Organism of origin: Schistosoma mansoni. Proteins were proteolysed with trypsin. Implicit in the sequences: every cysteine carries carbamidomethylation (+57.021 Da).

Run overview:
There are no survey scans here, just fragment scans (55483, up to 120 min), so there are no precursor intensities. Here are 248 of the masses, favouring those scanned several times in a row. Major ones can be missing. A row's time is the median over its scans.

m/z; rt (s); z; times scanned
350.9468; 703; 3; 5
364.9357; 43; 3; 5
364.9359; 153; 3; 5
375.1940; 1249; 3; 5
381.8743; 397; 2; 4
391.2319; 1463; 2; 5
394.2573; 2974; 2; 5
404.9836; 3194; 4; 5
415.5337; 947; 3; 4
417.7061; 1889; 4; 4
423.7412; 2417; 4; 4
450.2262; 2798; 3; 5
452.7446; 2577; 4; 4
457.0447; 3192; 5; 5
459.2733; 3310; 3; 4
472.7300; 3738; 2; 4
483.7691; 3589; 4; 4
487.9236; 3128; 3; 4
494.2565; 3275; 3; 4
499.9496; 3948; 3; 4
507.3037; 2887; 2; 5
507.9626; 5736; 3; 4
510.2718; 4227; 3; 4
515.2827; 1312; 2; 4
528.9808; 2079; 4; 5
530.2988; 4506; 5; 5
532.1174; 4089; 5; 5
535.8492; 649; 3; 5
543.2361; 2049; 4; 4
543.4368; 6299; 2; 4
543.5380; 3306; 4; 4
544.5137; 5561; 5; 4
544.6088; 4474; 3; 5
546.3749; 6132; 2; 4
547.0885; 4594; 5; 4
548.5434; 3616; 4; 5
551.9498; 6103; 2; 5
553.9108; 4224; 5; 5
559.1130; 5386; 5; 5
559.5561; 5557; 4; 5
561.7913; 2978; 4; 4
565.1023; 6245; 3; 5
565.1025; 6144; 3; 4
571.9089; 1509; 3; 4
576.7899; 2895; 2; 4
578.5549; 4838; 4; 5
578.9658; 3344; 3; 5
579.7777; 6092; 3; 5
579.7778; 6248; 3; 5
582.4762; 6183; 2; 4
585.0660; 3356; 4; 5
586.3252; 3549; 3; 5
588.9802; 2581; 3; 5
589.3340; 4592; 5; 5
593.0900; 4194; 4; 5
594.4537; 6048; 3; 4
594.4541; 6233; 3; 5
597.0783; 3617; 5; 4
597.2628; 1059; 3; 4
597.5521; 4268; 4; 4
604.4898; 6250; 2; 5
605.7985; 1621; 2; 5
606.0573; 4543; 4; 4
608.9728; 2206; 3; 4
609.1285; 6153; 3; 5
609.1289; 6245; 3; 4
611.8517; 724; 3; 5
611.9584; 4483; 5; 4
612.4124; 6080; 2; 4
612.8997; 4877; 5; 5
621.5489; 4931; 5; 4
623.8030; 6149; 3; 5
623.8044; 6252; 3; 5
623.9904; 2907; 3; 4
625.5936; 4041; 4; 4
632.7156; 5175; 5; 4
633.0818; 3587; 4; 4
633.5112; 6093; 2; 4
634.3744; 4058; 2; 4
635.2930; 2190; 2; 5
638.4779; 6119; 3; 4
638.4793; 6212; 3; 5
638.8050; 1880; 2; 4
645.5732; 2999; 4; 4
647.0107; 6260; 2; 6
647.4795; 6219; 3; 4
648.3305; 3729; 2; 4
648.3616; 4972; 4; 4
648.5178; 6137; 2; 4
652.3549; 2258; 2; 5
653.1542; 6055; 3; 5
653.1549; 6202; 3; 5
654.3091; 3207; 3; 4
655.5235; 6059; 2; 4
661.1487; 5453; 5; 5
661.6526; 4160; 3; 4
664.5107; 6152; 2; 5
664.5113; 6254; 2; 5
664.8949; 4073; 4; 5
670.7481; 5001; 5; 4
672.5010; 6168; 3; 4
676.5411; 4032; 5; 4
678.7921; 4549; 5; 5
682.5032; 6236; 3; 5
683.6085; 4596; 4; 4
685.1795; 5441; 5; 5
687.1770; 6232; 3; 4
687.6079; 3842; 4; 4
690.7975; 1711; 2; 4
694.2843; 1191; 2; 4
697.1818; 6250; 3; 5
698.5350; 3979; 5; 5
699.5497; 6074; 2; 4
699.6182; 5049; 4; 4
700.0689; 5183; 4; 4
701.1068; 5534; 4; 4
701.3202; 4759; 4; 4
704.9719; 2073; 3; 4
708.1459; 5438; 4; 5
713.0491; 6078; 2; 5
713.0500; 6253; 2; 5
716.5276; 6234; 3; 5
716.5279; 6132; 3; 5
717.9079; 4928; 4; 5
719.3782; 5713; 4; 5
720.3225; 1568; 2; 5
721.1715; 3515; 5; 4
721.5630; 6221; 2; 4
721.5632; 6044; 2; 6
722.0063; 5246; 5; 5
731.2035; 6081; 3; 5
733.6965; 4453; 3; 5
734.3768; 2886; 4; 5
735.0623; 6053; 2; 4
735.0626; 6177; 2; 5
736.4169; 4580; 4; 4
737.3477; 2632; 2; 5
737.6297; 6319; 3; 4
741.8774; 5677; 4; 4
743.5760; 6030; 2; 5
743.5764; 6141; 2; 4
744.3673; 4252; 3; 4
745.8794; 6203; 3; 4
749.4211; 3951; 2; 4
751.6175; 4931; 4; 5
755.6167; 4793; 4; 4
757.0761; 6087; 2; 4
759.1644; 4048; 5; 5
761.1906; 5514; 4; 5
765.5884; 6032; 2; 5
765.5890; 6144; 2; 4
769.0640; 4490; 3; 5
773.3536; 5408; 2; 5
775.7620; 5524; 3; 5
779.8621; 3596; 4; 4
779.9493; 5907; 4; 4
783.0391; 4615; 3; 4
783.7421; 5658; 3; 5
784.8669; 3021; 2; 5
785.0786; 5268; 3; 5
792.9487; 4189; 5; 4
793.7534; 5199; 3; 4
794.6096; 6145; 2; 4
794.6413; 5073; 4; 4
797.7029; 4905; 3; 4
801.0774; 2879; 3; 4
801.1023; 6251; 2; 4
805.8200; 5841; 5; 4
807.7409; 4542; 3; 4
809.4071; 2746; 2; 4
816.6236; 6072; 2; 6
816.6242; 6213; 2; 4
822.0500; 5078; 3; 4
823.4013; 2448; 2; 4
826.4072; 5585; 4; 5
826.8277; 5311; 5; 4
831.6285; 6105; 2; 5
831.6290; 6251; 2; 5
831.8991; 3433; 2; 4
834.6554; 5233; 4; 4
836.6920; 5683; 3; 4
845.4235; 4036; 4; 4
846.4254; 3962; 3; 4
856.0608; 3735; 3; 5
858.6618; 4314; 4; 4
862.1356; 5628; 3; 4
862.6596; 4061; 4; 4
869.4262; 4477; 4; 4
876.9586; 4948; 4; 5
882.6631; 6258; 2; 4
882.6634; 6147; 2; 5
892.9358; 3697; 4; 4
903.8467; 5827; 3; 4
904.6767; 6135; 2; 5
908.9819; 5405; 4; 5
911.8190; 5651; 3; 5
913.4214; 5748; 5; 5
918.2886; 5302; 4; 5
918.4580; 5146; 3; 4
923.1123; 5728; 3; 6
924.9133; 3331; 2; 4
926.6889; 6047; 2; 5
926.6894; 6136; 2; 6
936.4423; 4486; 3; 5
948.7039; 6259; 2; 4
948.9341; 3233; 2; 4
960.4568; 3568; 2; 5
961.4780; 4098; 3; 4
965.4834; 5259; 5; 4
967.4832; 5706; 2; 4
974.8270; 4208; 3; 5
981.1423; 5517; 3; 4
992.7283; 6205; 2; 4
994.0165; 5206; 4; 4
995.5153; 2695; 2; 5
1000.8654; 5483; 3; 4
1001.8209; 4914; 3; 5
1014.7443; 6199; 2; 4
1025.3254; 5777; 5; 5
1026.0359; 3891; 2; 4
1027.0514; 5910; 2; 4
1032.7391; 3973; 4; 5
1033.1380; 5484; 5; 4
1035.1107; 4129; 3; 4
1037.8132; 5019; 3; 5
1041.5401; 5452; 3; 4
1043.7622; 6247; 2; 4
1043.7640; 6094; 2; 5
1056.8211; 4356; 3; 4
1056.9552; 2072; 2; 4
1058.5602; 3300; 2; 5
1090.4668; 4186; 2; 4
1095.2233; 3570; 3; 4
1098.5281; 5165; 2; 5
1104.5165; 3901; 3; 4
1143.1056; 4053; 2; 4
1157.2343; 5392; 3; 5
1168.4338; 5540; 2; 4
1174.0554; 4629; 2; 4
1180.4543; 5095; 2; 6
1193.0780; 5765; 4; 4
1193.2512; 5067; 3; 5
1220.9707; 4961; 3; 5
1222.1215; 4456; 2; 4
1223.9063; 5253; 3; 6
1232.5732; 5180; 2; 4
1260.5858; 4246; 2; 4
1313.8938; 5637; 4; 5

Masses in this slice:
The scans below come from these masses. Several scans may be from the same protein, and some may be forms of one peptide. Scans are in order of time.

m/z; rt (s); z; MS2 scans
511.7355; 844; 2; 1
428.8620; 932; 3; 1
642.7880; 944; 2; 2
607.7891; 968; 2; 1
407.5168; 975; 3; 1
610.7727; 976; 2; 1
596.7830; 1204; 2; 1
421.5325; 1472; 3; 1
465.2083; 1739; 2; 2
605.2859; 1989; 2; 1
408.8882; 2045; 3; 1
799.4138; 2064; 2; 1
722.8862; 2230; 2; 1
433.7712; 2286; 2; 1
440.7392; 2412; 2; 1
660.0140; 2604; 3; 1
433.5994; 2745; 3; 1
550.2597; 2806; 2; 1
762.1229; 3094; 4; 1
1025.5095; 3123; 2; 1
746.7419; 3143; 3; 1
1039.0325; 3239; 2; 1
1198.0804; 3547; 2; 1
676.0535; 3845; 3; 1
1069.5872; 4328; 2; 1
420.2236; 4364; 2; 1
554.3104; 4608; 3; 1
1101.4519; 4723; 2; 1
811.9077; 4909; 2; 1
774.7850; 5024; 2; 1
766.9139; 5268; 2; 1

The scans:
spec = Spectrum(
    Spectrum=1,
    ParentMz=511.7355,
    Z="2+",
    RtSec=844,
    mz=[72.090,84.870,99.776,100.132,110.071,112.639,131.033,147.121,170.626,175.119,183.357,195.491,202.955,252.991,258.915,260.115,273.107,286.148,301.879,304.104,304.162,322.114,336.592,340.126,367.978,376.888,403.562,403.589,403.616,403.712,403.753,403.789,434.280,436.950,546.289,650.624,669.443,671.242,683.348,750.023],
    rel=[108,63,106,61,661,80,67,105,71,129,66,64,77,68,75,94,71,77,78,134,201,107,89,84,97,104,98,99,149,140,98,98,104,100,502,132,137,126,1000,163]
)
Fragment annotation:
* 683.348 = y5
* 110.071 = Imm-H
* 546.289 = y4
* 304.162 = y2
* 175.119 = y1
* 322.114 = b3-H2O
* 340.126 = b3
* 286.148 = y2-H2O
Candidates: {"DSHHLEER": "98%"}
From: cGMP-dependent protein kinase 1 (cGK1, E7BBH9)

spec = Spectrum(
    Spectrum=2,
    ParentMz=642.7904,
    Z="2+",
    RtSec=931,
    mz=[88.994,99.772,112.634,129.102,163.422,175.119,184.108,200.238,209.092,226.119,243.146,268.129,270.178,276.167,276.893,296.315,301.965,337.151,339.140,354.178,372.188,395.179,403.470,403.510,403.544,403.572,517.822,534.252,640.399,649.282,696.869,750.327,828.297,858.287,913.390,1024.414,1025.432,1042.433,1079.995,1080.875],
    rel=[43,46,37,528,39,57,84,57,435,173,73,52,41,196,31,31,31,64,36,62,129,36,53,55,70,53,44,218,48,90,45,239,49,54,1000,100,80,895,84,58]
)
Fragment annotation:
* 913.390 = y7
* 1042.433 = y8
* 750.327 = y6
* 534.252 = y4
* 276.167 = y2
* 226.119 = b2-NH3
* 372.188 = b3
* 1024.414 = y8-H2O
* 649.282 = y5
* 243.146 = b2
* 354.178 = b3-H2O
* 175.119 = y1
Candidates: {"NKEYTDEETR": "99%"}
From: cGMP-dependent protein kinase 1 (cGK1, E7BBH9)

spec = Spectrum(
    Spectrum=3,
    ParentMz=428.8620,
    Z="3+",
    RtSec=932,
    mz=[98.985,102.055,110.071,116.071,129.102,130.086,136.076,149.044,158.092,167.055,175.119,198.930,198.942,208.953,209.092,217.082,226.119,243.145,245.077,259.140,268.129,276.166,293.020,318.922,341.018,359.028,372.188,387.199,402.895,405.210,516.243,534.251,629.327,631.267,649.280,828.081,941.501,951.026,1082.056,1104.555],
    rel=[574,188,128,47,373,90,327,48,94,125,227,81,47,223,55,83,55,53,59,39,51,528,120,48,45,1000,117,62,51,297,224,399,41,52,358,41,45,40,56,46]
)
The same neutral mass as scan 2, in a different charge state and at about the same time. Recurring here: that scan's b2, b3, y1, y2, y4 and y5.
Fragment annotation:
* 276.166 = y2
* 534.251 = y4
* 649.280 = y5
* 136.076 = Imm-Y
* 405.210 = y3
* 175.119 = y1
* 516.243 = y4-H2O
* 102.055 = Imm-E
* 372.188 = b3
* 158.092 = y1-NH3
* 217.082 = internal-TD
* 387.199 = y3-H2O
* 245.077 = internal-DE
* 226.119 = b2-NH3
* 243.145 = b2
* 631.267 = y5-H2O
* 268.129 = b4^2
* 259.140 = y2-NH3
Candidates: {"NKEYTDEETR": "98%"}
From: cGMP-dependent protein kinase 1 (cGK1, E7BBH9)

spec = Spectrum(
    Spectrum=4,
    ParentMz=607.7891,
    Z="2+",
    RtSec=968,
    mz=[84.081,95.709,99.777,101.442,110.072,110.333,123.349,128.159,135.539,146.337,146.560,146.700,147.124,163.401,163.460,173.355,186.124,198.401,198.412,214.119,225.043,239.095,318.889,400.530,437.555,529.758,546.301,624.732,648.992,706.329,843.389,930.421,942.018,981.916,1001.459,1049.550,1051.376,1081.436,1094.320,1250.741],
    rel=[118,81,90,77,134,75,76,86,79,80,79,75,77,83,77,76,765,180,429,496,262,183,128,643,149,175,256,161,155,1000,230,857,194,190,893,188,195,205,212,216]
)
Fragment annotation:
* 706.329 = y6
* 1001.459 = y9
* 930.421 = y8
* 186.124 = a2
* 214.119 = b2
* 546.301 = y5
* 843.389 = y7
* 110.072 = Imm-H
Candidates: {"NVASHCGVNTR": "99%"}
From: protein kinase C (A0A3Q0KLX8)

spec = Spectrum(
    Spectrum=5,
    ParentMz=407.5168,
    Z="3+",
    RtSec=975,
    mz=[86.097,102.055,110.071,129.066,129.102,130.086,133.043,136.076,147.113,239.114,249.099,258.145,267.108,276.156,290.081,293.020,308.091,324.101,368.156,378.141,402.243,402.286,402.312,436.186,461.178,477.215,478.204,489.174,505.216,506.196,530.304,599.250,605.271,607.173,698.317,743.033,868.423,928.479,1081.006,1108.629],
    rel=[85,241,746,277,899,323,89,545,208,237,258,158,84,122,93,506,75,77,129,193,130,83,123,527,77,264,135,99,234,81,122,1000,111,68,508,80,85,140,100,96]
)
Fragment annotation:
* 599.250 = y4
* 129.102 = y1-H2O
* 110.071 = Imm-H
* 136.076 = Imm-Y
* 436.186 = y3
* 698.317 = y5
* 130.086 = y1-NH3
* 249.099 = internal-EH-H2O
* 102.055 = Imm-E
* 239.114 = b2-H2O
* 505.216 = b4-H2O
* 147.113 = y1
* 258.145 = y2-H2O
* 368.156 = b3-H2O
* 276.156 = y2
* 605.271 = b5-NH3
* 290.081 = internal-CE
* 133.043 = Imm-C(cam)
* 267.108 = internal-EH
* 506.196 = b4-NH3
* 324.101 = internal-YC
Candidates: {"QQEHVYCEK": "99%"}
From: cGMP-dependent protein kinase 1 (cGK1, E7BBH9)

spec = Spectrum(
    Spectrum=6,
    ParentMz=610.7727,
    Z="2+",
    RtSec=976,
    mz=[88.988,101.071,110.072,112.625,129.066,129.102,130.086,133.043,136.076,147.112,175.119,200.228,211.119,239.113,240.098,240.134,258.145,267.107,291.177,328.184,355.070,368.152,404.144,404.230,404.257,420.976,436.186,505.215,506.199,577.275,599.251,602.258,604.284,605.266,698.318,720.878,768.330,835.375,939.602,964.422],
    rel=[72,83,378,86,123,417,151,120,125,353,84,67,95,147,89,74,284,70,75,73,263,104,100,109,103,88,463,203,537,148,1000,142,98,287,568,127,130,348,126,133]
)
Same neutral mass as scan 5, in a different charge state and at about the same time. The peaks in common include that scan's y1, y3, y4 and y5.
Fragment annotation:
* 599.251 = y4
* 698.318 = y5
* 506.199 = b4-NH3
* 436.186 = y3
* 129.102 = y1-H2O
* 110.072 = Imm-H
* 147.112 = y1
* 835.375 = y6
* 605.266 = b5-NH3
* 258.145 = y2-H2O
* 505.215 = b4-H2O
* 130.086 = y1-NH3
* 239.113 = b2-H2O
* 602.258 = prec-NH3^2
* 964.422 = y7
* 768.330 = b6-NH3
* 136.076 = Imm-Y
* 133.043 = Imm-C(cam)
* 368.152 = b3-H2O
* 604.284 = b5-H2O
* 240.098 = b2-NH3
* 101.071 = a1
* 267.107 = internal-EH
Candidates: {"QQEHVYCEK": "99%"}
From: cGMP-dependent protein kinase 1 (cGK1, E7BBH9)

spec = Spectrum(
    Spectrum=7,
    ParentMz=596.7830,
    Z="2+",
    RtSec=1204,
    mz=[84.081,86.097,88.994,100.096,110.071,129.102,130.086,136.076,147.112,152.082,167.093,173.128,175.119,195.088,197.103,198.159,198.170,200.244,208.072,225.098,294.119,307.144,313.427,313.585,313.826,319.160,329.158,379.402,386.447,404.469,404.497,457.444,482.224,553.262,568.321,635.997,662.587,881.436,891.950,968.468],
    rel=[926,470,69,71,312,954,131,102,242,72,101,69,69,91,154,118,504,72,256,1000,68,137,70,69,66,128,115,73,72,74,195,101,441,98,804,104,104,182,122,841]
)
Fragment annotation:
* 225.098 = b2
* 129.102 = y1-H2O
* 84.081 = Imm-K-NH3
* 968.468 = y9
* 86.097 = Imm-L/I
* 482.224 = y4
* 110.071 = Imm-H
* 147.112 = y1
* 881.436 = y8
* 197.103 = a2
* 130.086 = y1-NH3
* 319.160 = y3
* 136.076 = Imm-Y
* 553.262 = y5
* 294.119 = b3-H2O
Candidates: {"SHSNITAYGDK": "99%"}
From: protein kinase C (A0A3Q0KLX8)

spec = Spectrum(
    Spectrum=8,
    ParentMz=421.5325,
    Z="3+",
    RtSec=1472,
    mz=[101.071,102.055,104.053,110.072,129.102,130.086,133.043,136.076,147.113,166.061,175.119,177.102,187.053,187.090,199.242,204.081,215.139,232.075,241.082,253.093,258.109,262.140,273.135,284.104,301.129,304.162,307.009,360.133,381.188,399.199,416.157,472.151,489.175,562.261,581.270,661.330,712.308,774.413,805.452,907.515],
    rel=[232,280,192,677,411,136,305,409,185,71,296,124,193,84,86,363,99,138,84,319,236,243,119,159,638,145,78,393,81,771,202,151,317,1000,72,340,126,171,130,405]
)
Fragment annotation:
* 562.261 = y4
* 399.199 = y3
* 110.072 = Imm-H
* 301.129 = internal-YH
* 129.102 = y1-H2O
* 136.076 = Imm-Y
* 360.133 = b3
* 204.081 = a2
* 661.330 = y5
* 253.093 = internal-HD
* 489.175 = b4
* 133.043 = a1
* 102.055 = Imm-E
* 262.140 = y2
* 258.109 = internal-QE
* 101.071 = Imm-Q
* 416.157 = internal-YHD
* 147.113 = y1
* 774.413 = y6
* 472.151 = b4-NH3
* 232.075 = b2
* 130.086 = y1-NH3
* 273.135 = internal-YH-CO
* 381.188 = y3-H2O
Candidates: {"CAQELVYHDK": "99%"}
From: cGMP-dependent protein kinase 1 (cGK1, E7BBH9)

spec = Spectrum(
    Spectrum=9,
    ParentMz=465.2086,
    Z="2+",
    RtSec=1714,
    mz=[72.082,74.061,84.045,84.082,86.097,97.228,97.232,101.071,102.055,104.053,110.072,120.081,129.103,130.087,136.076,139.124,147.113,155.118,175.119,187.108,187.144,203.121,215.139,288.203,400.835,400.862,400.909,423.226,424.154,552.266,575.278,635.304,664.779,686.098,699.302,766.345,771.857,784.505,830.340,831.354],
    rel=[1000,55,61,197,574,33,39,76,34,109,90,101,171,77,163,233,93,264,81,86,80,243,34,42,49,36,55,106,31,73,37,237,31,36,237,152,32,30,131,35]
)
Fragment annotation:
* 72.082 = Imm-V
* 203.121 = a2
* 635.304 = y5-CH4SO
* 699.302 = y5
* 84.082 = Imm-K-NH3
* 129.103 = y1-H2O
* 766.345 = y6-CH4SO
* 830.340 = y6
* 104.053 = Imm-M
* 423.226 = y3
* 120.081 = Imm-F
* 147.113 = y1
* 130.087 = y1-NH3
* 552.266 = y4
* 84.045 = Imm-E-H2O
* 102.055 = Imm-E
* 424.154 = internal-M[+15.9949]EF
Candidates: {"VMM[+15.9949]EFEK": "99%"}
From: Snf7-like protein (Bc-2) (Putative breast adenocarcinoma marker) (A0A5K4FDX5)

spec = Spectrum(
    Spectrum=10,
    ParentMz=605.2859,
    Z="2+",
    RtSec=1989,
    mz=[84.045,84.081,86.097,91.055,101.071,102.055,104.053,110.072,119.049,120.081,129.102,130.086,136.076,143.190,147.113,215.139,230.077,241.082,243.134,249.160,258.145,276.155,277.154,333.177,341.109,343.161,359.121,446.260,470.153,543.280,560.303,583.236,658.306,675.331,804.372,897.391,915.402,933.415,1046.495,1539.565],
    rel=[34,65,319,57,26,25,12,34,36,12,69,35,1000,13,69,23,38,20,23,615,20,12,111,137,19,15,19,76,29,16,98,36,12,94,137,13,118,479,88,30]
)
Fragment annotation:
* 136.076 = Imm-Y
* 249.160 = a2
* 933.415 = y8
* 86.097 = Imm-L/I
* 333.177 = y3
* 804.372 = y7
* 915.402 = y8-H2O
* 277.154 = b2
* 560.303 = y5
* 675.331 = y6
* 1046.495 = y9
* 446.260 = y4
* 129.102 = y1-H2O
* 147.113 = y1
* 84.081 = Imm-K-NH3
* 230.077 = internal-DN
* 130.086 = y1-NH3
* 84.045 = Imm-E-H2O
* 102.055 = Imm-E
* 215.139 = internal-LE-CO
* 243.134 = internal-LE
* 258.145 = y2-H2O
* 359.121 = internal-EDN
* 341.109 = internal-EDN-H2O
* 543.280 = y5-NH3
* 343.161 = internal-DNL
* 658.306 = y6-NH3
* 276.155 = y2
Candidates: {"YLEEDNLGEK": "99%"}
From: Secreted protein (A0A5K4F3N2)

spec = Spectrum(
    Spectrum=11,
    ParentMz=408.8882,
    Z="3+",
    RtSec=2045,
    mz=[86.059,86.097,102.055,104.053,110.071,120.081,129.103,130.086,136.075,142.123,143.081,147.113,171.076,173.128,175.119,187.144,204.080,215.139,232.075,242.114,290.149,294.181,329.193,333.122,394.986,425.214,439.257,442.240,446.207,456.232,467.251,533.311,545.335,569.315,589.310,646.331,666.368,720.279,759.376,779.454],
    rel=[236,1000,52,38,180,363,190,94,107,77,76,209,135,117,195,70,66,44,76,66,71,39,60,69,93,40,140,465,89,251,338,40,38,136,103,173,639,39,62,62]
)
Fragment annotation:
* 86.097 = Imm-L/I
* 666.368 = y6
* 456.232 = y4
* 175.119 = y1
* 110.071 = Imm-H
* 569.315 = y5
* 446.207 = b4
* 232.075 = internal-CA
* 187.144 = a2
* 333.122 = internal-TCA
* 204.080 = internal-CA-CO
* 779.454 = y7
* 215.139 = b2
Candidates: {"LTCALPLGSHR": "99%"}
From: non-specific serine/threonine protein kinase (A0A5K4F0F8)

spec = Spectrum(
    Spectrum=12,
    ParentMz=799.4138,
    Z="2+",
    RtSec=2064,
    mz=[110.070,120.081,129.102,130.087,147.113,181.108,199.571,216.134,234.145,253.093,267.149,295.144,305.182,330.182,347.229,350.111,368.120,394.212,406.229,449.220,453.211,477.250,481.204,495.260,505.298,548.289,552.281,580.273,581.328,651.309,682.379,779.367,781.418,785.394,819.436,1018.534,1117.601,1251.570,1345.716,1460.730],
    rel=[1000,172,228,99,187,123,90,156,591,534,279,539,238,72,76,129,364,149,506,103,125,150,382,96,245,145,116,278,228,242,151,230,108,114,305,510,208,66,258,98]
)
Fragment annotation:
* 1018.534 = y8
* 481.204 = b4
* 368.120 = b3
* 580.273 = b5
* 129.102 = y1-H2O
* 1117.601 = y9
* 147.113 = y1
* 350.111 = b3-H2O
* 453.211 = a4
* 552.281 = a5
* 130.087 = y1-NH3
Candidates: {"M[+15.9949]GYIVNEKRCALK": "90%"}
From: Cyclic nucleotide-binding domain-containing protein (A0A5K4FD13)

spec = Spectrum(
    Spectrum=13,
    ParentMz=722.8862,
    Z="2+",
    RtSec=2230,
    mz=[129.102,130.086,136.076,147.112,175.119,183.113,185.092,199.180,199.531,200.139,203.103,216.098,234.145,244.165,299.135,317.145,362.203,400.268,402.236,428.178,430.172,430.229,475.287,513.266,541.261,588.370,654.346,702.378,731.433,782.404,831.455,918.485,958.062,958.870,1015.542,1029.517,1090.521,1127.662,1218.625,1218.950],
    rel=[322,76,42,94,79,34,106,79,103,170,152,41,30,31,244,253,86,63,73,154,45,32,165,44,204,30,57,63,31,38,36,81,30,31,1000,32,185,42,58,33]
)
Fragment annotation:
* 1015.542 = y9
* 129.102 = y1-H2O
* 317.145 = b3
* 299.135 = b3-H2O
* 541.261 = internal-PSNEI
* 475.287 = y4
* 428.178 = internal-PSNE
* 203.103 = b2
* 185.092 = b2-H2O
* 147.112 = y1
* 362.203 = y3
* 918.485 = y8
* 130.086 = y1-NH3
* 402.236 = a4
* 654.346 = internal-PSNEII
* 216.098 = internal-TN
* 831.455 = y7
* 430.229 = b4
* 234.145 = y2
* 588.370 = y5
Candidates: {"TTNIPSNEIIQSK": "99%"}
From: SH2 domain-containing protein (A0A5K4F668)

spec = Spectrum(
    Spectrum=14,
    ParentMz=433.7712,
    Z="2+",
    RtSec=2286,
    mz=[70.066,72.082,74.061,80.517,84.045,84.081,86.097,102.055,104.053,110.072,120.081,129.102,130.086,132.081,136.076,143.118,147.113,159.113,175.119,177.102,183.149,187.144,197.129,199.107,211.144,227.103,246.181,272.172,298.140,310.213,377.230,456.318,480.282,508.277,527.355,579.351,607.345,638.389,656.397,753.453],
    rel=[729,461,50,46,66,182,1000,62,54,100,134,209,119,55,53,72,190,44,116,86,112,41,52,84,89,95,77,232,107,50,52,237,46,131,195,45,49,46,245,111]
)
Fragment annotation:
* 86.097 = Imm-L/I
* 70.066 = Imm-P
* 72.082 = Imm-V
* 656.397 = y6
* 456.318 = y4
* 129.102 = y1-H2O
* 527.355 = y5
* 147.113 = y1
* 84.081 = Imm-K-NH3
* 508.277 = b5
* 130.086 = y1-NH3
* 183.149 = a2
* 753.453 = y7
* 298.140 = internal-PEA
* 227.103 = internal-PE
* 211.144 = b2
* 199.107 = internal-PE-CO
* 246.181 = y2
* 84.045 = Imm-E-H2O
* 102.055 = Imm-E
* 377.230 = y7^2
* 310.213 = internal-PLV
* 607.345 = internal-PEAPLV
* 480.282 = a5
* 638.389 = y6-H2O
Candidates: {"LPEAPLVK": "99%"}
From: Glycylpeptide N-tetradecanoyltransferase (A0A3Q0KKD2)

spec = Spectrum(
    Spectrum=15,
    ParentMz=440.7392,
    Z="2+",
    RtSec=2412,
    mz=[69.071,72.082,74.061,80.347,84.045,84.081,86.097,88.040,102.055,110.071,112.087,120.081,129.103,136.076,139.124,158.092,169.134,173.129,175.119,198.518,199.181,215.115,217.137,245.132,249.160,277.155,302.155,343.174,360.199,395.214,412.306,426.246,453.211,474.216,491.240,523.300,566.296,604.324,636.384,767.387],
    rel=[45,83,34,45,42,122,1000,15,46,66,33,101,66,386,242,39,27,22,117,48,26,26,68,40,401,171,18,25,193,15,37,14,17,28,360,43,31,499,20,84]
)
Fragment annotation:
* 86.097 = Imm-L/I
* 604.324 = y6
* 249.160 = a2
* 136.076 = Imm-Y
* 491.240 = y5
* 360.199 = y4
* 277.155 = b2
* 175.119 = y1
* 767.387 = y7
* 217.137 = internal-IM-CO
* 245.132 = internal-IM
* 158.092 = y1-NH3
* 112.087 = Imm-R-NH3
* 474.216 = y5-NH3
* 215.115 = y2-NH3
* 343.174 = y4-NH3
* 302.155 = internal-IMG
Candidates: {"LYIMGAGR": "99%"}
From: cGMP-dependent protein kinase 1 (cGK1, E7BBH9)

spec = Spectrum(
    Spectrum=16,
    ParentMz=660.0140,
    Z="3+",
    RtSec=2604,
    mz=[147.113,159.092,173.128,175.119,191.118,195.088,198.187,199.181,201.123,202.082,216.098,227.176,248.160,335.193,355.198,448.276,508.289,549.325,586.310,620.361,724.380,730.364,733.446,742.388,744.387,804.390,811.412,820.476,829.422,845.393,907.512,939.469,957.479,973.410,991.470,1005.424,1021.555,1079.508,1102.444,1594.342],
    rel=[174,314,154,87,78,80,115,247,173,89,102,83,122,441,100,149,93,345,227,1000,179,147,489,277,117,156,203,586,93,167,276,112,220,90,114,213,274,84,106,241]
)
Fragment annotation:
* 620.361 = y6
* 820.476 = y8
* 733.446 = y7
* 335.193 = y3
* 549.325 = y5
* 742.388 = b7
* 907.512 = y9
* 1021.555 = y10
* 199.181 = a2
* 957.479 = b9
* 811.412 = b8-H2O
* 724.380 = b7-H2O
* 147.113 = y1
* 201.123 = internal-SI
* 173.128 = internal-SI-CO
* 448.276 = y4
* 248.160 = y2
* 939.469 = b9-H2O
* 216.098 = internal-SQ
* 829.422 = b8
* 508.289 = b5
* 202.082 = internal-NS
* 227.176 = b2
* 195.088 = internal-GH
Candidates: {"LLGHSSFSQNSSIATISTK": "99%"}
From: cGMP-dependent protein kinase 1 (cGK1, E7BBH9)
Likely interfering peptide: GAWCDGSPQWR [z=2] - y1 175.119, y4 586.310, y6 730.364, y7 845.393, y8 1005.424

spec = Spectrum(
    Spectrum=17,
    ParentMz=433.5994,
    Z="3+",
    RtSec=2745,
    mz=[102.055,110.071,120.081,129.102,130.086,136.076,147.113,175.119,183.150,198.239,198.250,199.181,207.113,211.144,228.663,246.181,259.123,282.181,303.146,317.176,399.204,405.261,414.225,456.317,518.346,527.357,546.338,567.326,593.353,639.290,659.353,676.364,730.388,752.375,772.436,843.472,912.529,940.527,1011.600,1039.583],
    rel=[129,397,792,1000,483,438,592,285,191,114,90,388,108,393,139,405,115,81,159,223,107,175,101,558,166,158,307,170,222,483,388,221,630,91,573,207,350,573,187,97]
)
Relative to scan 14, this peptide measures about 432.25 Da heavier. Recurring here: that scan's y1, y2, y4 and y5. Moved by the same mass, divided by the ion's charge: scan 14's b5 to 940.527 (b8 here), y7^2 to 593.353 (y10^2 here).
Fragment annotation:
* 129.102 = y1-H2O
* 147.113 = y1
* 940.527 = b8
* 772.436 = b6
* 456.317 = y4
* 130.086 = y1-NH3
* 136.076 = Imm-Y
* 246.181 = y2
* 912.529 = a8
* 546.338 = b4
* 593.353 = y10^2
* 843.472 = b7
* 405.261 = a3
* 518.346 = a4
* 527.357 = y5
* 228.663 = y4^2
* 102.055 = Imm-E
* 282.181 = internal-APL
Candidates: {"LYRLPEAPLVK": "99%"}
From: Glycylpeptide N-tetradecanoyltransferase (A0A3Q0KKD2)

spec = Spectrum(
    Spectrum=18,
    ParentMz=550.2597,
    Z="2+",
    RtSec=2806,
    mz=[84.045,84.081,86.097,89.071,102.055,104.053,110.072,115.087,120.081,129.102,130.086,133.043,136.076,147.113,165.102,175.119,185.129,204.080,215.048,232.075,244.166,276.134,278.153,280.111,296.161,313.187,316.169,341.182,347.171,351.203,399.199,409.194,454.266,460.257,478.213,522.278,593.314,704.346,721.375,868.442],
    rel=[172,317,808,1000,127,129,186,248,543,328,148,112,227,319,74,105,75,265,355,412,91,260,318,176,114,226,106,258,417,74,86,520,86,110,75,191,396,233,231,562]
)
Fragment annotation:
* 86.097 = Imm-L/I
* 868.442 = y7
* 120.081 = Imm-F
* 409.194 = y3
* 347.171 = internal-FQA
* 232.075 = b2
* 593.314 = y5
* 129.102 = y1-H2O
* 147.113 = y1
* 278.153 = y2
* 84.081 = Imm-K-NH3
* 204.080 = a2
* 276.134 = internal-FQ
* 704.346 = y6-NH3
* 721.375 = y6
* 313.187 = internal-QAI
* 522.278 = y4
* 84.045 = Imm-Q-NH3
* 130.086 = y1-NH3
* 104.053 = Imm-M
* 133.043 = Imm-C(cam)
* 460.257 = internal-FQAI
* 316.169 = internal-AIM
* 185.129 = internal-AI
Candidates: {"ACFQAIMMK": "99%"}
From: cGMP-dependent protein kinase 1 (cGK1, E7BBH9)

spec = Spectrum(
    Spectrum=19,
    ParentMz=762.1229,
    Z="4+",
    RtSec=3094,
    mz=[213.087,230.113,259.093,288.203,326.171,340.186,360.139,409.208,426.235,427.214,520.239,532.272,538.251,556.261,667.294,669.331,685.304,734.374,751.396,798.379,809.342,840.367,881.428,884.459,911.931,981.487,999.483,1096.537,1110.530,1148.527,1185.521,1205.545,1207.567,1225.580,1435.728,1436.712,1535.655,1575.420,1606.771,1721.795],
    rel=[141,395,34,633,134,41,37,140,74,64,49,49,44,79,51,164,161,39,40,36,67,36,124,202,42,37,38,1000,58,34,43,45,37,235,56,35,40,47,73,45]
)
Fragment annotation:
* 1096.537 = y9
* 288.203 = y2
* 230.113 = b2
* 1225.580 = y10
* 884.459 = y7
* 669.331 = y5
* 685.304 = internal-PDLTEE
* 213.087 = b2-NH3
* 409.208 = b4-NH3
* 326.171 = internal-PDL
* 556.261 = internal-PDLTE
* 426.235 = b4
* 1606.771 = y14
* 1110.530 = b10
* 1435.728 = y12
* 532.272 = y4
* 1721.795 = y15
* 911.931 = y16^2
* 340.186 = internal-PIE
* 751.396 = b7
* 734.374 = b7-NH3
* 999.483 = y8
* 360.139 = internal-TEE
* 981.487 = b9
* 1207.567 = y10-H2O
* 259.093 = internal-EE
Candidates: {"TQPVPDLTEEITDNGPIEPDSKHEDIR": "99%"}
From: Glycylpeptide N-tetradecanoyltransferase (A0A3Q0KKD2)

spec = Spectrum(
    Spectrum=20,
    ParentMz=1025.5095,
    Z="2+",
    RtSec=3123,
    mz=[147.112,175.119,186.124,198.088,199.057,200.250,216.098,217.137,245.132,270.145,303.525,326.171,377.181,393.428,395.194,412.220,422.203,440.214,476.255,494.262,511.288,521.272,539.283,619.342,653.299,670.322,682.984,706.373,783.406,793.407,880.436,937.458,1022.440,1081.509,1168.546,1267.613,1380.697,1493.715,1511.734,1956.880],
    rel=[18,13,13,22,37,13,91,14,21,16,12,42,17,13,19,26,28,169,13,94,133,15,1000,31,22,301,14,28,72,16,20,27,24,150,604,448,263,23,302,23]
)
Fragment annotation:
* 539.283 = b5
* 1168.546 = y13
* 1267.613 = y14
* 1511.734 = y16
* 670.322 = b6
* 1380.697 = y15
* 440.214 = b4
* 1081.509 = y12
* 511.288 = a5
* 216.098 = internal-TN
* 783.406 = b7
* 326.171 = b3
* 619.342 = y6
* 706.373 = y7
* 422.203 = b4-H2O
* 937.458 = y10
* 412.220 = a4
* 1493.715 = y16-H2O
* 653.299 = b6-NH3
* 198.088 = internal-TN-H2O
* 245.132 = internal-ML
* 880.436 = y9
* 147.112 = y1
* 793.407 = y8
* 521.272 = b5-H2O
* 217.137 = internal-ML-CO
Candidates: {"[-17.0265]-QLTNVMLVSGSGSSSGGTEKK": "99%"}
From: Glycylpeptide N-tetradecanoyltransferase (A0A3Q0KKD2)

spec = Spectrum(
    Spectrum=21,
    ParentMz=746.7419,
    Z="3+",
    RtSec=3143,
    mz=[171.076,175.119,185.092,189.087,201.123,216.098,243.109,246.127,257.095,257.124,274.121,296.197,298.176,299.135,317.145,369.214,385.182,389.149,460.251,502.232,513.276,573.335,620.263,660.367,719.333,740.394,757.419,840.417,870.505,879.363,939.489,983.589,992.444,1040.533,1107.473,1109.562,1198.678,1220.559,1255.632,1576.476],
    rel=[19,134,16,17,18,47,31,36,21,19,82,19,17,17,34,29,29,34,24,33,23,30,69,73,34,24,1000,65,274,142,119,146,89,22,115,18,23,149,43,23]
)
Fragment annotation:
* 757.419 = y7
* 870.505 = y8
* 983.589 = y9
* 175.119 = y1
* 939.489 = b9
* 660.367 = y6
* 840.417 = b8
* 216.098 = internal-SQ
* 1255.632 = b12
* 317.145 = internal-TSQ
* 243.109 = internal-NQ
* 573.335 = y5
* 385.182 = b4
* 369.214 = internal-PSLA
* 740.394 = y7-NH3
* 460.251 = y4
* 1198.678 = y11
* 513.276 = b5
* 1040.533 = b10
* 171.076 = internal-TS-H2O
* 257.124 = b3
* 201.123 = internal-TV
* 1109.562 = b11-H2O
* 298.176 = internal-LPS
* 299.135 = internal-TSQ-H2O
* 189.087 = internal-TS
* 185.092 = internal-PS
Candidates: {"AANQKPETVTSQLLPSLAVDR": "99%"}
From: cGMP-dependent protein kinase 1 (cGK1, E7BBH9)
Likely interfering peptide: LCLDICVGESGDR [z=2] - b2 274.121, b4 502.232, y6 620.263, y7 719.333, y8 879.363, y9 992.444, y10 1107.473, y11 1220.559

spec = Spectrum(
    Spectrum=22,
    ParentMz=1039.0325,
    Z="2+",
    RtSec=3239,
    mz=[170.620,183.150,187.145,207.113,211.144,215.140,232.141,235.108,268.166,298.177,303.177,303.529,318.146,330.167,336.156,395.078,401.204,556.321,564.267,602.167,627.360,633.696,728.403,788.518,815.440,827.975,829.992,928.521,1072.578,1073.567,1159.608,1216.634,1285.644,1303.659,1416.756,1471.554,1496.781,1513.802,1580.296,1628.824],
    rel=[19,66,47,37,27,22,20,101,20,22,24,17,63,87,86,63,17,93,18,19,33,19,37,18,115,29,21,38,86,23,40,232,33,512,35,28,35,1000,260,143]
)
Fragment annotation: nothing assigned
Candidates: none found

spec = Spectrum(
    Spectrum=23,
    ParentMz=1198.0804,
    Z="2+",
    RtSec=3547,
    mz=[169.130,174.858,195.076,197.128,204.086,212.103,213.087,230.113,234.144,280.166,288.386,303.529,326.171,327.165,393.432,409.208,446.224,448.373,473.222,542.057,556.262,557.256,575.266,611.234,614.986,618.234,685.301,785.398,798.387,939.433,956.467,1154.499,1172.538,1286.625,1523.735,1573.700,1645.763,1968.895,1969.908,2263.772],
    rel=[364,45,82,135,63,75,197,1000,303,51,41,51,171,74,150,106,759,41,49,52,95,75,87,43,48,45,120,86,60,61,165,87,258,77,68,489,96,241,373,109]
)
Compared with scan 19, this peptide measures about 650.32 Da lighter. Recurring here: that scan's b2. Moved by the same mass: that scan's y7 to 234.144 (y2 here), y9 to 446.224 (y4 here), y10 to 575.266 (y5 here), y12 to 785.398 (y7 here), y14 to 956.467 (y9 here).
Fragment annotation:
* 230.113 = b2
* 446.224 = y4
* 1969.908 = y18
* 234.144 = y2
* 1172.538 = y11
* 213.087 = b2-NH3
* 326.171 = internal-PDL
* 956.467 = y9
* 197.128 = internal-PV
* 685.301 = internal-PDLTEE
* 409.208 = b4-NH3
* 556.262 = internal-PDLTE
* 575.266 = y5
* 785.398 = y7
* 212.103 = b2-H2O
* 557.256 = y5-H2O
* 327.165 = b3
* 939.433 = y9-NH3
* 473.222 = internal-LTEE
Candidates: {"TQPVPDLTEEITDNGPIEPDSK": "90%"}
From: Glycylpeptide N-tetradecanoyltransferase (A0A3Q0KKD2)

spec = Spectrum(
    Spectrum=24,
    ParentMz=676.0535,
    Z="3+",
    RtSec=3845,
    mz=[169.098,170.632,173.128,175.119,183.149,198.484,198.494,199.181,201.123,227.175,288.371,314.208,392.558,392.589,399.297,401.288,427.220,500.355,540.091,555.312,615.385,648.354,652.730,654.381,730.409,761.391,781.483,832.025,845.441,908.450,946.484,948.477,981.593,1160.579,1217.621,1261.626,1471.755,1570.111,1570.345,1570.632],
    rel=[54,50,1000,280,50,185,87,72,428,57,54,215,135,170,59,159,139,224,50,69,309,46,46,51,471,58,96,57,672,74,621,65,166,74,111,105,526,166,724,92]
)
Fragment annotation:
* 173.128 = a2
* 845.441 = y7
* 946.484 = y8
* 1471.755 = y13
* 730.409 = y6
* 201.123 = b2
* 615.385 = y5
* 175.119 = y1
* 500.355 = y4
* 314.208 = b3
* 981.593 = b9
* 401.288 = y3
* 427.220 = internal-PLTD
* 1261.626 = y11
* 1160.579 = y10
* 199.181 = internal-IL-CO
* 227.175 = internal-IL
Candidates: {"SILIKPLTDVTDDDVILR": "99%"}
From: SH2 domain-containing protein (A0A5K4F668)

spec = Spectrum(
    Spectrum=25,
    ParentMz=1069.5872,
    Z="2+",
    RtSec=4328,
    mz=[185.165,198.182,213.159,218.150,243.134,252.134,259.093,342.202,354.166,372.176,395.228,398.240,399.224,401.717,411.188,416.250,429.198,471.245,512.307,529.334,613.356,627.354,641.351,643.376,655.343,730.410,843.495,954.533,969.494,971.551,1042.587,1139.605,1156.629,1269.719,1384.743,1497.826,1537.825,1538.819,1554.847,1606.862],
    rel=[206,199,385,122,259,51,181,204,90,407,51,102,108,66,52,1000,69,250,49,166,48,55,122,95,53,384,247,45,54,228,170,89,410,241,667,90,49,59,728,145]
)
Fragment annotation:
* 416.250 = y4
* 1554.847 = y15
* 1384.743 = y13
* 1156.629 = y11
* 372.176 = internal-LEE
* 213.159 = b2
* 730.410 = y7
* 243.134 = internal-LE
* 471.245 = b4
* 843.495 = y8
* 1269.719 = y12
* 971.551 = y9
* 185.165 = a2
* 342.202 = b3
* 259.093 = internal-EE
* 1042.587 = y10
* 529.334 = y5
* 218.150 = y2
* 641.351 = b6
* 399.224 = y4-NH3
* 398.240 = y4-H2O
* 643.376 = y6
* 354.166 = internal-LEE-H2O
* 1497.826 = y14
* 1139.605 = y11-NH3
* 429.198 = internal-EELG
* 1538.819 = y15-NH3 M+1
* 512.307 = y5-NH3
* 1537.825 = y15-NH3
* 613.356 = a6
* 954.533 = y9-NH3
Candidates: {"VLEELGIDLNAQLSNLPTAK": "99%"}
From: Snf7-like protein (Bc-2) (Putative breast adenocarcinoma marker) (A0A5K4FDX5)

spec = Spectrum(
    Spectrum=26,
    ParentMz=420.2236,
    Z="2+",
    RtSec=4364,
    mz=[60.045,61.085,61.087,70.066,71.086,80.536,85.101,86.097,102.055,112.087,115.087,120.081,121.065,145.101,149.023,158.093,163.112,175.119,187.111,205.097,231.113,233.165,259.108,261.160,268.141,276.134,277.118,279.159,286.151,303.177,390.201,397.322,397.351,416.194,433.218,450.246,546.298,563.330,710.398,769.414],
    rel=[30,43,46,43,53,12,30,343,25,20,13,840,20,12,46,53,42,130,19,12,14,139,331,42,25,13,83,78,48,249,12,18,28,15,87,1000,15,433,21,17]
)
Fragment annotation:
* 450.246 = y4
* 120.081 = Imm-F
* 563.330 = y5
* 86.097 = Imm-L/I
* 259.108 = b2-H2O
* 303.177 = y3
* 233.165 = internal-FL-CO
* 175.119 = y1
* 433.218 = y4-NH3
* 277.118 = b2
* 158.093 = y1-NH3
* 286.151 = y3-NH3
* 261.160 = internal-FL
* 60.045 = Imm-S
* 102.055 = a1
* 710.398 = y6
* 112.087 = Imm-R-NH3
* 546.298 = y5-NH3
* 276.134 = internal-FGA
* 205.097 = internal-FG
* 390.201 = b3
Candidates: {"[+42.0106]-SFLFGAR": "99%"}
From: Snf7-like protein (Bc-2) (Putative breast adenocarcinoma marker) (A0A5K4FDX5)

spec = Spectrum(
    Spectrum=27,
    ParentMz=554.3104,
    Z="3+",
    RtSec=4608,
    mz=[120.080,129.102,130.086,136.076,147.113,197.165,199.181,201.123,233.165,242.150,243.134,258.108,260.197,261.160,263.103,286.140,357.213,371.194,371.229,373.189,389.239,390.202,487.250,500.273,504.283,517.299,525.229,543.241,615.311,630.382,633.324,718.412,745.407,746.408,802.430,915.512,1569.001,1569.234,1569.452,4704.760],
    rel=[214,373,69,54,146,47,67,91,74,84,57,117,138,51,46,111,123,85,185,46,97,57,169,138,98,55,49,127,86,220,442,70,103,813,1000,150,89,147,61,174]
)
Fragment annotation:
* 802.430 = y7
* 746.408 = b6
* 633.324 = b5
* 129.102 = y1-H2O
* 630.382 = y5
* 120.080 = Imm-F
* 371.229 = y3-H2O
* 487.250 = b4-NH3
* 915.512 = y8
* 147.113 = y1
* 260.197 = y2
* 500.273 = y4-NH3
* 258.108 = internal-QE
* 286.140 = internal-IGD
* 745.407 = y6
* 504.283 = b4
* 389.239 = y3
* 615.311 = b5-H2O
* 371.194 = internal-IQE
* 242.150 = internal-IQ
* 233.165 = internal-FL-CO
* 718.412 = a6
* 130.086 = y1-NH3
* 390.202 = internal-FLE
* 243.134 = internal-LE
* 517.299 = y4
* 261.160 = internal-FL
* 373.189 = b3-H2O
* 263.103 = internal-DF
Candidates: {"KDFLELIGDIQELK": "99%"}
From: cGMP-dependent protein kinase 1 (cGK1, E7BBH9)

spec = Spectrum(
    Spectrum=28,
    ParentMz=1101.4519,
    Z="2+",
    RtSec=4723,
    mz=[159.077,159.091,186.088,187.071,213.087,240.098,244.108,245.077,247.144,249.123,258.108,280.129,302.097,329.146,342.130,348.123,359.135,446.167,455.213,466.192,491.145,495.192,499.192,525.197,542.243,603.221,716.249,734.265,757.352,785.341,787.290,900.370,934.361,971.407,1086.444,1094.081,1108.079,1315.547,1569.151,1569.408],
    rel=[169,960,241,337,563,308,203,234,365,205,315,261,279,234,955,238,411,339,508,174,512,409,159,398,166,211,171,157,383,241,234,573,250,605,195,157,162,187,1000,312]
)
Fragment annotation:
* 159.091 = Imm-W
* 495.192 = b4
* 280.129 = y2
* 934.361 = b8-H2O
* 249.123 = b2
* 466.192 = y4
Candidates: {"FTMDEQEAPDELSGWDANF": "60%"}
From: cGMP-dependent protein kinase 1 (cGK1, E7BBH9), if the peptide is right

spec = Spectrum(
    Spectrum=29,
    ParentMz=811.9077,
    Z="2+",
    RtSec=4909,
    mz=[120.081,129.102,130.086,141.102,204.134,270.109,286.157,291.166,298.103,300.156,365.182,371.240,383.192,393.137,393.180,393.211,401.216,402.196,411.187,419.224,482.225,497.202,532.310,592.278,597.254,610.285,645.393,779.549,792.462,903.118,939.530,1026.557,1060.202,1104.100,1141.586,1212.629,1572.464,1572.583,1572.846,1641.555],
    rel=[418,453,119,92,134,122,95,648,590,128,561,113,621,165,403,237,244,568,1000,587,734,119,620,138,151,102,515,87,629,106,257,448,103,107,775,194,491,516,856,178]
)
Fragment annotation:
* 411.187 = b4
* 1141.586 = y10
* 482.225 = b5
* 291.166 = y3
* 792.462 = y7
* 383.192 = a4
* 532.310 = y5
* 298.103 = b3
* 419.224 = y4
* 402.196 = y4-NH3
* 645.393 = y6
* 129.102 = y1-H2O
* 1026.557 = y9
* 120.081 = Imm-F
* 393.180 = b4-H2O
* 939.530 = y8
* 401.216 = y4-H2O
* 1212.629 = y11
* 597.254 = b6
* 204.134 = y2
* 300.156 = internal-GEL
* 270.109 = a3
* 130.086 = y1-NH3
* 497.202 = internal-DSFF
Candidates: {"[-17.0265]-QGELADSFFLIQSGK": "99%"}
From: cGMP-dependent protein kinase 1 (cGK1, E7BBH9)

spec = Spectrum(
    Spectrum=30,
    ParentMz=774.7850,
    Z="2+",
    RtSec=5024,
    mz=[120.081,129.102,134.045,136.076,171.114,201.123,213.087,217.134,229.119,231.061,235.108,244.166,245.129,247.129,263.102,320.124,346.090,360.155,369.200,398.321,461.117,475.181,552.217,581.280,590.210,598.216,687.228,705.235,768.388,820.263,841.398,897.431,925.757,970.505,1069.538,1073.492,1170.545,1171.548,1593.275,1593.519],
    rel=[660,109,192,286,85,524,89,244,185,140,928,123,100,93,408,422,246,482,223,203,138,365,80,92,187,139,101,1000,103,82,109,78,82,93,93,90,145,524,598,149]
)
Fragment annotation:
* 705.235 = internal-PFDDDD
* 235.108 = a2
* 120.081 = Imm-F
* 360.155 = internal-DPF
* 320.124 = b3
* 263.102 = b2
* 475.181 = internal-DPFD
* 136.076 = Imm-Y
* 346.090 = internal-DDD
* 134.045 = y1
* 590.210 = internal-PFDDD
* 229.119 = y2-H2O
* 598.216 = b5
* 461.117 = internal-DDDD
* 247.129 = y2
Candidates: {"DFGYDPFDDDDLD": "85%"}
From: Transcriptional regulator (G4LYL4)

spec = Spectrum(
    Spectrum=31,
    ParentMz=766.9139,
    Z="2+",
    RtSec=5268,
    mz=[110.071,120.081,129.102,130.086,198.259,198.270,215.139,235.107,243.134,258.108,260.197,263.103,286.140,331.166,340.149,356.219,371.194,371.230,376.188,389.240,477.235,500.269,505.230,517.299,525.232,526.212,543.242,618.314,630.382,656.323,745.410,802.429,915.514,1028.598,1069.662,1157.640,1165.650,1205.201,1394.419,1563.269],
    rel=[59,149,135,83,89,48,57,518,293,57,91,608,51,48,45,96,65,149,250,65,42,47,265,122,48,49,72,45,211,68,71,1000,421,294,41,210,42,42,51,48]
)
Against scan 27, the neutral mass is about 128.10 Da lighter. The peaks in common include scan 27's y2, y3, y4, y5, y6, y7 and y8. Shifted by that mass: scan 27's b4 to 376.188 (b3 here), b5 to 505.230 (b4 here), b6 to 618.314 (b5 here).
Fragment annotation:
* 802.429 = y7
* 263.103 = b2
* 235.107 = a2
* 915.514 = y8
* 1028.598 = y9
* 243.134 = internal-LE
* 505.230 = b4
* 376.188 = b3
* 630.382 = y5
* 1157.640 = y10
* 120.081 = Imm-F
* 371.230 = y3-H2O
* 129.102 = y1-H2O
* 517.299 = y4
* 356.219 = internal-LEL
* 260.197 = y2
* 130.086 = y1-NH3
* 745.410 = y6
* 389.240 = y3
* 371.194 = internal-IQE
* 258.108 = internal-QE
* 215.139 = internal-LE-CO
* 286.140 = internal-IGD
* 500.269 = y4-NH3
* 618.314 = b5
* 477.235 = a4
Candidates: {"DFLELIGDIQELK": "99%"}
From: cGMP-dependent protein kinase 1 (cGK1, E7BBH9)

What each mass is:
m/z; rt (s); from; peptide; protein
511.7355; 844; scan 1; DSHHLEER; cGK1
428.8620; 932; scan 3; NKEYTDEETR; cGK1
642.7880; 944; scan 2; NKEYTDEETR; cGK1
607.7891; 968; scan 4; NVASHCGVNTR; protein kinase C (A0A3Q0KLX8)
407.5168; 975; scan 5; QQEHVYCEK; cGK1
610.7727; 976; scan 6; QQEHVYCEK; cGK1
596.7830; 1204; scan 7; SHSNITAYGDK; protein kinase C (A0A3Q0KLX8)
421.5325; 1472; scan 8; CAQELVYHDK; cGK1
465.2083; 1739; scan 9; VMM[+15.9949]EFEK; Snf7-like protein (Bc-2) (Putative breast adenocarcinoma marker) (A0A5K4FDX5)
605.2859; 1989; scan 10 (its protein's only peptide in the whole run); YLEEDNLGEK; Secreted protein (A0A5K4F3N2) (rests on one peptide)
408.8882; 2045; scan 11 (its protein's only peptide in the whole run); LTCALPLGSHR; non-specific serine/threonine protein kinase (A0A5K4F0F8) (rests on one peptide)
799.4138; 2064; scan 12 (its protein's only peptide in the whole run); M[+15.9949]GYIVNEKRCALK; Cyclic nucleotide-binding domain-containing protein (A0A5K4FD13) (rests on one peptide)
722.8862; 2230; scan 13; TTNIPSNEIIQSK; SH2 domain-containing protein (A0A5K4F668)
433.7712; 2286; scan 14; LPEAPLVK; Glycylpeptide N-tetradecanoyltransferase (A0A3Q0KKD2)
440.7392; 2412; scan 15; LYIMGAGR; cGK1
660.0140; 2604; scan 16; LLGHSSFSQNSSIATISTK; cGK1
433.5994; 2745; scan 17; LYRLPEAPLVK; Glycylpeptide N-tetradecanoyltransferase (A0A3Q0KKD2)
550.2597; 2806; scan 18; ACFQAIMMK; cGK1
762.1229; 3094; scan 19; TQPVPDLTEEITDNGPIEPDSKHEDIR; Glycylpeptide N-tetradecanoyltransferase (A0A3Q0KKD2)
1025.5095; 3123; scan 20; [-17.0265]-QLTNVMLVSGSGSSSGGTEKK; Glycylpeptide N-tetradecanoyltransferase (A0A3Q0KKD2)
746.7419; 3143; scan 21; AANQKPETVTSQLLPSLAVDR; cGK1
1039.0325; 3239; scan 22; unknown; -
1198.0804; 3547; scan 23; TQPVPDLTEEITDNGPIEPDSK; Glycylpeptide N-tetradecanoyltransferase (A0A3Q0KKD2)
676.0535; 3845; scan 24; SILIKPLTDVTDDDVILR; SH2 domain-containing protein (A0A5K4F668)
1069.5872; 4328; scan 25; VLEELGIDLNAQLSNLPTAK; Snf7-like protein (Bc-2) (Putative breast adenocarcinoma marker) (A0A5K4FDX5)
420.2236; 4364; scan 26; [+42.0106]-SFLFGAR; Snf7-like protein (Bc-2) (Putative breast adenocarcinoma marker) (A0A5K4FDX5)
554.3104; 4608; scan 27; KDFLELIGDIQELK; cGK1
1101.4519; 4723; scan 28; FTMDEQEAPDELSGWDANF (uncertain); cGK1, if the peptide is right
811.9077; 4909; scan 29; [-17.0265]-QGELADSFFLIQSGK; cGK1
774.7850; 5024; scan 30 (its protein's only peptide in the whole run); DFGYDPFDDDDLD; Transcriptional regulator (G4LYL4) (rests on one peptide)
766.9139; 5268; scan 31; DFLELIGDIQELK; cGK1

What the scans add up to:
- Scans 1, 2, 3, 5, 6, 8, 15, 16, 18, 21, 27, 29 and 31: 11 peptides of cGMP-dependent protein kinase 1 (cGK1, E7BBH9). These scans cover residues 4-24, 384-393, 464-471, 502-510, 558-572, 632-674, 764-772 and 814-821 of its 1034 residues. Scan 28 may belong here too.
- Scans 4 and 7: 2 peptides of protein kinase C (A0A3Q0KLX8). These scans cover residues 290-300 and 940-950 of its 958 residues.
- Scans 9, 25 and 26: 3 peptides of Snf7-like protein (Bc-2) (Putative breast adenocarcinoma marker) (A0A5K4FDX5). These scans cover residues 2-8, 125-131 and 167-186 of its 237 residues.
- Scans 13 and 24: 2 peptides of SH2 domain-containing protein (A0A5K4F668). These scans cover residues 303-315 and 348-365 of its 1178 residues.
- Scans 14, 17, 19, 20 and 23: 5 peptides of Glycylpeptide N-tetradecanoyltransferase (A0A3Q0KKD2). These scans cover residues 52-72, 82-108 and 288-298 of its 458 residues.